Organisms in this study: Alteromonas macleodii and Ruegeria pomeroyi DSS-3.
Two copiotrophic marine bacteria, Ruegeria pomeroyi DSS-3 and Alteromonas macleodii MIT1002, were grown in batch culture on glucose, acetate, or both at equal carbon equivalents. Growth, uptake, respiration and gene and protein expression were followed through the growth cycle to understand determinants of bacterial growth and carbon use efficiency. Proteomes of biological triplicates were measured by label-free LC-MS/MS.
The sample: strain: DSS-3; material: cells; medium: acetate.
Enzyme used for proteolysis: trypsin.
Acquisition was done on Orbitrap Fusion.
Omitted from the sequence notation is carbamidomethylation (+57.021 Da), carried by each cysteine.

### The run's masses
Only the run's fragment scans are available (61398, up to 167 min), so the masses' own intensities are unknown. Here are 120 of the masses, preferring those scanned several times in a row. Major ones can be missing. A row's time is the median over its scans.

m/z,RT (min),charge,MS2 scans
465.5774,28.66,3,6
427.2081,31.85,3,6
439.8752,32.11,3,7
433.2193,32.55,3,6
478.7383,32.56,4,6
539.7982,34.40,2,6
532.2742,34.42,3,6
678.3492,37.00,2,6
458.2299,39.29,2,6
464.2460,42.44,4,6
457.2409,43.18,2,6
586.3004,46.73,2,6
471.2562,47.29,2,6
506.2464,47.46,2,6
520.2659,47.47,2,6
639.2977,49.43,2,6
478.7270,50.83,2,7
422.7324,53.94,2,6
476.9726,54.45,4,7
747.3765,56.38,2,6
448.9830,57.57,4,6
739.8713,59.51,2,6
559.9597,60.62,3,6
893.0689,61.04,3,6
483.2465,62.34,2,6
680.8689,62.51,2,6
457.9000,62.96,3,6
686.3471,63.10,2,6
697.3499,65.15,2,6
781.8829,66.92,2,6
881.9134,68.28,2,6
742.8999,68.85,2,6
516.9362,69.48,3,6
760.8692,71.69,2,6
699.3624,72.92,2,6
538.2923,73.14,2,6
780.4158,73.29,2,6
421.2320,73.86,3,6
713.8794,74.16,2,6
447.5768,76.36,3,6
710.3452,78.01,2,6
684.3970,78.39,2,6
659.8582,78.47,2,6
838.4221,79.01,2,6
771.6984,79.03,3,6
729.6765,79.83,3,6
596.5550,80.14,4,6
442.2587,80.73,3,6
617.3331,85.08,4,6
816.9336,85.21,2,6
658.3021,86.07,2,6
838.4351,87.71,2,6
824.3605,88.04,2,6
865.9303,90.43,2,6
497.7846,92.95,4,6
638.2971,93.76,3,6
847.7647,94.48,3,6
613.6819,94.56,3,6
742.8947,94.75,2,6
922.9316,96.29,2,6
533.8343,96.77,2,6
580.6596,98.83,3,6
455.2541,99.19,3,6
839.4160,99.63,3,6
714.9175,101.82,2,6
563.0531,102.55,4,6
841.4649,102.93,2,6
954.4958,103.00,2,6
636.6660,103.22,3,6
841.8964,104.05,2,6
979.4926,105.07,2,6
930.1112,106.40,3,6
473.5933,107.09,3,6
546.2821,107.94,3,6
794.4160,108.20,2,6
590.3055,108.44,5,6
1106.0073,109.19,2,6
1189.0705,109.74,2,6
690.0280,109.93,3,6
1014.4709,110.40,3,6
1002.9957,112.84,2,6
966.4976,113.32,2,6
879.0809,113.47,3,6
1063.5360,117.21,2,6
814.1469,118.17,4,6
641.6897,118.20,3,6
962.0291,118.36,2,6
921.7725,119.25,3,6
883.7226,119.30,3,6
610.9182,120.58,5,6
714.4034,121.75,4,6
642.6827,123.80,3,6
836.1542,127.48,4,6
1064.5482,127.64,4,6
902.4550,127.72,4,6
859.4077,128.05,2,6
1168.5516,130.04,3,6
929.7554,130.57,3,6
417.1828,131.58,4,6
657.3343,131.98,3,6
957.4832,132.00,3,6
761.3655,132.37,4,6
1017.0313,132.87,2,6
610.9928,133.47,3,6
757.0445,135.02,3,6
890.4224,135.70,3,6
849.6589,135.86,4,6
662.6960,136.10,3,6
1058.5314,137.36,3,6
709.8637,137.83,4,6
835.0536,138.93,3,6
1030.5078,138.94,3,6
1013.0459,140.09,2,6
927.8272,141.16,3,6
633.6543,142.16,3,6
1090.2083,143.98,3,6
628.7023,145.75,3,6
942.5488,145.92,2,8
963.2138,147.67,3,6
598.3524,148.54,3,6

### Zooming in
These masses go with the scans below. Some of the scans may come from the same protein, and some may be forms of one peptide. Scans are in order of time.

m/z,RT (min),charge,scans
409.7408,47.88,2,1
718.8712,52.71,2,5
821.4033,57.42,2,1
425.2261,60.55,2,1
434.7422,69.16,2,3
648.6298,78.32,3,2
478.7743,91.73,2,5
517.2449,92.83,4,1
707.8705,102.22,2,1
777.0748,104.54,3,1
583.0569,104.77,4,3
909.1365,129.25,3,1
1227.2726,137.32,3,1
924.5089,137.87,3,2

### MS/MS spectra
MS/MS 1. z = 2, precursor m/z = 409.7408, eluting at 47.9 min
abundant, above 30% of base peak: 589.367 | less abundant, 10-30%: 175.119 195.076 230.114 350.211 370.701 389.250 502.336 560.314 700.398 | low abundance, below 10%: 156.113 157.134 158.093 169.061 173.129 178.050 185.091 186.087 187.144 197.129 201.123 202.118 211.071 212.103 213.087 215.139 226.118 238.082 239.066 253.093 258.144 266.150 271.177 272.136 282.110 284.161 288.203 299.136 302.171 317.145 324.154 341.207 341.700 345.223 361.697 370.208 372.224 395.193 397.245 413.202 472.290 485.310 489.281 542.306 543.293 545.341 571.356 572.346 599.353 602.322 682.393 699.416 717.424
Annotation:
y1 +R	175.119
y2 +I	288.203
y3 +T	389.250
y4 +L	502.336
y5 +S	589.367
y6 +Q	717.424
b2 +TQ	230.114
b3 +S	317.145
y1-NH3	158.093
y2-NH3	271.177
y3-NH3	372.224
y4-NH3	485.310
y5-H2O	571.356
y5-NH3	572.346
y6-H2O	699.416
y6-NH3	700.398
y6-H2O++	350.211
b2-H2O	212.103
b2-NH3	213.087
b3-H2O	299.136
b4-NH3	413.202
a2	202.118
internal SL-CO	173.129
internal LT-CO	187.144
internal LT-H2O	197.129
internal SL	201.123
internal LT	215.139
internal SLT-H2O	284.161
internal SLT	302.171
Call: TQSLTIR
Confidence: 65%
Other candidates: TQSITIR - 30%
Source protein: Dihydroorotase (pyrC, Q5LQ43)

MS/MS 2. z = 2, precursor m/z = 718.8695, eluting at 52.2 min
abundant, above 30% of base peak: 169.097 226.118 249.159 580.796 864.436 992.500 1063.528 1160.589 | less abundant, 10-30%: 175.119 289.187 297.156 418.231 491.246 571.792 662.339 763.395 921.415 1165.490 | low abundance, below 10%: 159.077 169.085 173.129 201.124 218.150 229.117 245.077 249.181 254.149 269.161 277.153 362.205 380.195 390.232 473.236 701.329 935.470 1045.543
Annotation:
y4	390.232
y7 +NSA	662.339
y8 +T	763.395
y9 +T	864.436
y10 +A	935.470
y11 +G	992.500
y12 +A	1063.528
y13 +P	1160.589
y13++	580.796
b2 +LY	277.153
y13-H2O++	571.792
a2	249.159
internal SA	159.077
internal PA	169.097
internal PAG	226.118
internal PAGA	297.156
Call: LYPAGATTNSASGVK
Confidence: 99%
Source protein: Dihydroorotase (pyrC, Q5LQ43)

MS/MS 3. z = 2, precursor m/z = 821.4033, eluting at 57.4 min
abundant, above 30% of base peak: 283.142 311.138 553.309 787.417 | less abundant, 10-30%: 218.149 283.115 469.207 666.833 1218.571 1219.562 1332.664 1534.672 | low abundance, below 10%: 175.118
Annotation:
y2 +AK	218.149
y5 +PTH	553.309
y7 +PH	787.417
y12	1218.571
b2 +YF	311.138
a2	283.142
Call: YFLGTDSAPHPTHAK
Confidence: 90%
Source protein: Dihydroorotase (pyrC, Q5LQ43)

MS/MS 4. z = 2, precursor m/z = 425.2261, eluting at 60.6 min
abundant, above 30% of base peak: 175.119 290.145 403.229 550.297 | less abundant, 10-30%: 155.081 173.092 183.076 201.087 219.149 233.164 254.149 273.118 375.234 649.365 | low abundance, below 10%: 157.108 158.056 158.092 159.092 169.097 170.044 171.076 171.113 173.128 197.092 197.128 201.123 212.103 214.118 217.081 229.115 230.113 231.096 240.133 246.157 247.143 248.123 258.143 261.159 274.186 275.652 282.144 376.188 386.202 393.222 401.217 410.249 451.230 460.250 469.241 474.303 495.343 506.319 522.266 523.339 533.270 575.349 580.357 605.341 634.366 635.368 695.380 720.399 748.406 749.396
Annotation:
y1 +R	175.119
y2 +D	290.145
y3 +I	403.229
y4 +F	550.297
y4++	275.652
y5 +V	649.365
y6 +A	720.399
b2 +EA	201.087
y1-H2O	157.108
y1-NH3	158.092
y2-NH3	273.118
y3-NH3	386.202
y4-NH3	533.270
b2-H2O	183.076
b3-H2O	282.144
a2	173.092
internal AV	171.113
internal VF-CO	219.149
internal FI-CO	233.164
internal VF	247.143
internal FI	261.159
internal FID	376.188
Call: EAVFIDR
Confidence: 99%
Source protein: Dihydroorotase (pyrC, Q5LQ43)

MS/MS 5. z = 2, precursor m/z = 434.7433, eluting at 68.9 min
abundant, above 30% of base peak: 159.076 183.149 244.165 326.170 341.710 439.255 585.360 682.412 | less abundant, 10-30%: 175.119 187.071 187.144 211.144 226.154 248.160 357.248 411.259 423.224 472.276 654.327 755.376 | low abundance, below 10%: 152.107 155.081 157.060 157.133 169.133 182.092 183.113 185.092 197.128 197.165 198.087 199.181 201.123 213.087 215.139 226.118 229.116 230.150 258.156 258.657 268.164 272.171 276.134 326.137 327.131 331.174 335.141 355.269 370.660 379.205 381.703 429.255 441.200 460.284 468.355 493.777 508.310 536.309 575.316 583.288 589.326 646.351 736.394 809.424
Annotation:
y2 +PK	244.165
y3 +I	357.248
y4 +D	472.276
y5 +L	585.360
y6 +P	682.412
y6++	341.710
b2 +AD	187.071
y2-H2O	226.154
a2	159.076
internal PL-CO	183.149
internal DP-CO	185.092
internal LD-CO	201.123
internal PL	211.144
internal DP	213.087
internal LD	229.116
internal DPL	326.170
internal PLDI	439.255
internal DPLD	441.200
internal PLDIP	536.309
Call: ADPLDIPK
Confidence: 99%
Source protein: Dihydroorotase (pyrC, Q5LQ43)

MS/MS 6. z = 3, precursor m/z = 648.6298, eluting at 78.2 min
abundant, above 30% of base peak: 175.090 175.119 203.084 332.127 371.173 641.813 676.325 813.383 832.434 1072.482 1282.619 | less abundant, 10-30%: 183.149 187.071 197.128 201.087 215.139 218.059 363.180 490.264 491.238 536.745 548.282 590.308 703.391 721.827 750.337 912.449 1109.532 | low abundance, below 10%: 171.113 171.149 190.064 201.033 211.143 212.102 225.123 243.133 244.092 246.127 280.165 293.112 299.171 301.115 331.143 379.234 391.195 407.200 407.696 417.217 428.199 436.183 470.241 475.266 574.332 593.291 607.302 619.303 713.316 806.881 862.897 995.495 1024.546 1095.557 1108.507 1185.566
Annotation:
y1 +R	175.119
y3 +TD	391.195
y4 +V	490.264
y5 +E	619.303
y6 +G	676.325
y7 +H	813.383
y7++	407.200
y8 +V	912.449
y9 +C	1072.482
y9++	536.745
y10 +L	1185.566
y10++	593.291
y11 +P	1282.619
y11++	641.813
y12++ +C	721.827
y13++ +G	750.337
y14++ +I	806.881
b2 +MA	203.084
b3 +E	332.127
y12-NH3++	713.316
y15-NH3++	862.897
a2	175.090
internal IG	171.113
internal PL-CO	183.149
internal GE	187.071
internal GC-CO	190.064
internal AE	201.087
internal PL	211.143
internal EI-CO	215.139
internal GC	218.059
internal EI-H2O	225.123
internal EI	243.133
internal IGC	331.143
internal CPL	371.173
internal IGCP	428.199
internal PLCV	470.241
internal PLCVH	607.302
Call: MAEIGCPLCVHGEVTDR
Confidence: 99%
Source protein: Dihydroorotase (pyrC, Q5LQ43)

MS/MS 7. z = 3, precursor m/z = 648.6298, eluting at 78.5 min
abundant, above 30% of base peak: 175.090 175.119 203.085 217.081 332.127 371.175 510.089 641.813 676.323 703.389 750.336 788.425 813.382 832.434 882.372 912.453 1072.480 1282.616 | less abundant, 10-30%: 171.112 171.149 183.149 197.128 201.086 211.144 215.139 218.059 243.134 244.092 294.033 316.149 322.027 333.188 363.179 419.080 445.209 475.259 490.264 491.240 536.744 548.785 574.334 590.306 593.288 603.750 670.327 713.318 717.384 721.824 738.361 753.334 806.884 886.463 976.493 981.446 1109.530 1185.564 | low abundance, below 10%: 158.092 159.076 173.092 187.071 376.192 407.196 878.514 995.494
Same precursor as scan 6 and at about the same time. Shared peaks include scan 6's y9++, y10, y10++, y11, y11++, y12++, y13++ and y14++.
Annotation:
y1 +R	175.119
y4 +VTD	490.264
y6 +GE	676.323
y7 +H	813.382
y7++	407.196
y8 +V	912.453
y9 +C	1072.480
y9++	536.744
y10 +L	1185.564
y10++	593.288
y11 +P	1282.616
y11++	641.813
y12++ +C	721.824
y13++ +G	750.336
y14++ +I	806.884
b2 +MA	203.085
b3 +E	332.127
b4 +I	445.209
y1-NH3	158.092
y12-NH3++	713.318
a2	175.090
internal GE-CO	159.076
internal IG	171.112
internal AE-CO	173.092
internal PL-CO	183.149
internal GE	187.071
internal AE	201.086
internal PL	211.144
internal EI-CO	215.139
internal TD	217.081
internal GC	218.059
internal EI	243.134
internal VTD	316.149
internal CPL	371.175
Call: MAEIGCPLCVHGEVTDR
Confidence: 99%
Source protein: Dihydroorotase (pyrC, Q5LQ43)

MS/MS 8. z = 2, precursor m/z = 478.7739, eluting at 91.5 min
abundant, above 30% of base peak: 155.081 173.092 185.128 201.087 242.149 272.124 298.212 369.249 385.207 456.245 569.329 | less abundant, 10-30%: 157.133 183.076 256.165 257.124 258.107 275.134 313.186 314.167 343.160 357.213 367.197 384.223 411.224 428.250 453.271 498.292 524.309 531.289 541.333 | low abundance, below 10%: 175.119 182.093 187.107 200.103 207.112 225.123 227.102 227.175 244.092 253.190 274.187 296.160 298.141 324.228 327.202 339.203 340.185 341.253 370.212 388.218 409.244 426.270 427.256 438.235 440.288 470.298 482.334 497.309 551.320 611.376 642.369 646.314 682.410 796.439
Annotation:
y3 +QAG	275.134
y4 +L	388.218
b2 +AE	201.087
b3 +A	272.124
b4 +I	385.207
b5 +L	498.292
b6 +A	569.329
b7 +L	682.410
y3-H2O	257.124
y3-NH3	258.107
b2-H2O	183.076
b4-H2O	367.197
b6-H2O	551.320
a2	173.092
a4	357.213
a5	470.298
a6	541.333
internal AIL	298.212
internal ALQ	313.186
internal AILA	369.249
internal ALQA	384.223
internal LALQ	426.270
internal EAIL	427.256
Call: AEAILALQAG
Confidence: 99%
Source protein: Citrate lyase, beta subunit (citE, Q5LXD8)

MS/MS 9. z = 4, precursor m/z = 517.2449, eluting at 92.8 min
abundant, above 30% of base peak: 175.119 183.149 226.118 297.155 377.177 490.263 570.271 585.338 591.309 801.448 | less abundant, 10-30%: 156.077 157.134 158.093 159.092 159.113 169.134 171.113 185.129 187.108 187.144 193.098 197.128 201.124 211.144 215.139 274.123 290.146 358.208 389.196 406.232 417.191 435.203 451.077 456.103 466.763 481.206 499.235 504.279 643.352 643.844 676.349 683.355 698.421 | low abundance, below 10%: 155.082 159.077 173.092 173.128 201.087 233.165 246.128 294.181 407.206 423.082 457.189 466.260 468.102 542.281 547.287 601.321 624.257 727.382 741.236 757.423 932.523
Annotation: nothing assigned
Call: no peptide assigned

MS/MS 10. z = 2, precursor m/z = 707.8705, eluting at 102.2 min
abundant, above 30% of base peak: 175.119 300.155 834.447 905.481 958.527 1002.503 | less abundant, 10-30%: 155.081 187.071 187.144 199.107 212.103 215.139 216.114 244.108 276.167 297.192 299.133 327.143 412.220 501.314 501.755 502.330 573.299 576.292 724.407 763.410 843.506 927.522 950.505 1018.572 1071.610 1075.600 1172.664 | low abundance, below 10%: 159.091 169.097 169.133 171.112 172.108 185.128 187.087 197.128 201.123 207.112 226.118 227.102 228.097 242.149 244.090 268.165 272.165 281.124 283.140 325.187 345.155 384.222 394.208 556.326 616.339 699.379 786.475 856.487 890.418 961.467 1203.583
Annotation:
y1 +R	175.119
y5	573.299
y8 +AVL	856.487
y9 +A	927.522
b3 +DGA	244.090
y7-H2O++	384.222
Call: DGAMLAAVLPETAR
Confidence: 75%
Other candidates: GELLPTLDCLQR - 10%
Source protein: Dihydroorotase (pyrC, Q5LQ43), if the peptide is right
Looks chimeric with: VSGPGIAAFDAAIAR [z=2] - y5 501.314, y6 616.339, y7 763.410, y8 834.447, y9 905.481, y10 1018.572

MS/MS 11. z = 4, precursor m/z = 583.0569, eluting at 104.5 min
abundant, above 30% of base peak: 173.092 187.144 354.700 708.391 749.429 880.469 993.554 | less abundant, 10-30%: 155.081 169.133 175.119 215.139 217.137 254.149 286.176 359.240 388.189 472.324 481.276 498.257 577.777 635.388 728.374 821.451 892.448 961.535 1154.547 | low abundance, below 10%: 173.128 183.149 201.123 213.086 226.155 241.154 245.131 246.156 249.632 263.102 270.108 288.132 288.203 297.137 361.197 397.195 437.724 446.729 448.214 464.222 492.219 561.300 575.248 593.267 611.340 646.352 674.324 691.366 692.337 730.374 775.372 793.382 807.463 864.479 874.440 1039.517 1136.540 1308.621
Annotation:
y1 +R	175.119
y2 +W	361.197
y3 +H	498.257
y3++	249.632
y4 +L	611.340
y5 +P	708.391
y5++	354.700
y6 +V	807.463
y7 +G	864.479
y8 +P	961.535
y8++	481.276
b2 +TL	215.139
y5-NH3	691.366
a2	187.144
internal PGV	254.149
internal DPG	270.108
internal PAGEH	492.219
internal PAGEHT	593.267
Call: TLPAGEHTVTVFDPGVPLHWR
Confidence: 90%
Source protein: Dihydroorotase (pyrC, Q5LQ43)

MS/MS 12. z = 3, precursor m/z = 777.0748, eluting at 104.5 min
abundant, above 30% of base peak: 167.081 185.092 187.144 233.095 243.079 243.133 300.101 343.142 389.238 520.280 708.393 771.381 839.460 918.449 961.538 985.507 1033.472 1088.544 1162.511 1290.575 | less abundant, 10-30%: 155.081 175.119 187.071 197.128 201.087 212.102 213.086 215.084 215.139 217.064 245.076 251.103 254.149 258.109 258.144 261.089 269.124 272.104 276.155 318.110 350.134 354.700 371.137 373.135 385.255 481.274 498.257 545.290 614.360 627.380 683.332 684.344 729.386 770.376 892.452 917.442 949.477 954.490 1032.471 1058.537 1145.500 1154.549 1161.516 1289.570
The same neutral mass as scan 11, in a different charge state and at about the same time. Shared peaks include that scan's b2, y1, y3, y5, y5++, y8 and y8++.
Annotation:
y1 +R	175.119
y3 +HW	498.257
y5 +PL	708.393
y5++	354.700
y8 +PGV	961.538
y8++	481.274
b2 +TL	215.139
b2-H2O	197.128
a2	187.144
internal PGV	254.149
internal AGE	258.109
Call: TLPAGEHTVTVFDPGVPLHWR
Confidence: 90%
Source protein: Dihydroorotase (pyrC, Q5LQ43)

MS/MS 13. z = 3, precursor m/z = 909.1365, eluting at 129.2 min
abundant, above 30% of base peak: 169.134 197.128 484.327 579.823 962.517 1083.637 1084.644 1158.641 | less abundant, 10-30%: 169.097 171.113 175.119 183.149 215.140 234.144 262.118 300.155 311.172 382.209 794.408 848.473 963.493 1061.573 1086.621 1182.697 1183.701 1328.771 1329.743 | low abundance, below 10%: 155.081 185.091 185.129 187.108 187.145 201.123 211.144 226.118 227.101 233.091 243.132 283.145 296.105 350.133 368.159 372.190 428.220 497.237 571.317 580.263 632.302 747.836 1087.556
Annotation:
y2 +SK	234.144
y8	848.473
y9 +N	962.517
y10 +V	1061.573
y11 +P	1158.641
y11++	579.823
b2 +LE	243.132
b3 +G	300.155
b11	1087.556
y11-NH3++	571.317
a2	215.140
internal GPA	226.118
internal PVN	311.172
internal FYG	368.159
internal SLNG	372.190
internal LNGP	382.209
internal PVNAD	497.237
Call: LEGFTSLNGPAFYGLPVNADTITLSK
Confidence: 90%
Source protein: Dihydroorotase (pyrC, Q5LQ43)

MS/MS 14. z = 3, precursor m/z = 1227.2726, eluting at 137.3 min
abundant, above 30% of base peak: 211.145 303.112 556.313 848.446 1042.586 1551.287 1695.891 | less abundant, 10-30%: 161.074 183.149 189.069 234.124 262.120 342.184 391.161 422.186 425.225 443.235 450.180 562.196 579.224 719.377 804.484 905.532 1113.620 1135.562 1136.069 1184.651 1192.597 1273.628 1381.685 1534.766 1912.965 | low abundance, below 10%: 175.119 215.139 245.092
Annotation:
y8	804.484
y9 +T	905.532
y10 +H	1042.586
y11 +A	1113.620
y12 +A	1184.651
y17	1695.891
y17++	848.446
y22++	1135.562
y24++ +YL	1273.628
y29++	1551.287
b2 +GM	189.069
b3 +N	303.112
b4 +F	450.180
b5 +E	579.224
b5-NH3	562.196
a2	161.074
a4	422.186
internal PL-CO	183.149
internal PL	211.145
internal TL	215.139
internal NF-CO	234.124
internal NF	262.120
internal PLM	342.184
internal NFE	391.161
internal PLMT	443.235
internal PLMTL	556.313
internal PLMTLY	719.377
y22++ M+1	1136.069
Call: GMNFEPLMTLYLTEQTDPDDLAAAHTSGLITSVK
Confidence: 90%
Source protein: Dihydroorotase (pyrC, Q5LQ43)

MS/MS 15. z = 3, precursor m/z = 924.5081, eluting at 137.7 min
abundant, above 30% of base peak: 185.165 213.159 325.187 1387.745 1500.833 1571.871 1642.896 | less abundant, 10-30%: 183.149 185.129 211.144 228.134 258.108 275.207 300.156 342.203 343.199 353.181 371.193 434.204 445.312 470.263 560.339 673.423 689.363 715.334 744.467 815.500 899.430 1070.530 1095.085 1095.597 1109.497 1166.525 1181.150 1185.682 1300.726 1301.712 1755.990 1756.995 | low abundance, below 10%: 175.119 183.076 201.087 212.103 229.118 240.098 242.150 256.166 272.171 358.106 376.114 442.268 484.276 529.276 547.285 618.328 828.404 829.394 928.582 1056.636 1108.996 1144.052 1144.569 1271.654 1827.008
Annotation: nothing assigned
Call: no confident match

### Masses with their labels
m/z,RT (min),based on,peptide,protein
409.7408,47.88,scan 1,TQSLTIR (I or L uncertain),pyrC
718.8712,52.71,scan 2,LYPAGATTNSASGVK,pyrC
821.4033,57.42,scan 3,YFLGTDSAPHPTHAK,pyrC
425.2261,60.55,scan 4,EAVFIDR,pyrC
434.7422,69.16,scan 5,ADPLDIPK,pyrC
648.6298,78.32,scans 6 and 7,MAEIGCPLCVHGEVTDR,pyrC
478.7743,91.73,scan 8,AEAILALQAG,citE
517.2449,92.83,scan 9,unknown,-
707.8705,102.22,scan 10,DGAMLAAVLPETAR (uncertain),"pyrC, if the peptide is right"
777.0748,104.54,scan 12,TLPAGEHTVTVFDPGVPLHWR,pyrC
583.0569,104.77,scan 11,TLPAGEHTVTVFDPGVPLHWR,pyrC
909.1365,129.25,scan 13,LEGFTSLNGPAFYGLPVNADTITLSK,pyrC
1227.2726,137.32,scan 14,GMNFEPLMTLYLTEQTDPDDLAAAHTSGLITSVK,pyrC
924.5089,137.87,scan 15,unknown,-

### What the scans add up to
- Scans 1, 2, 3, 4, 5, 6, 7, 11, 12, 13 and 14: 9 peptides of Dihydroorotase (pyrC, Q5LQ43). These scans cover residues 2-8, 67-115, 127-143, 151-157, 243-257 and 289-343 of its 346 residues. Scan 10 may belong here too.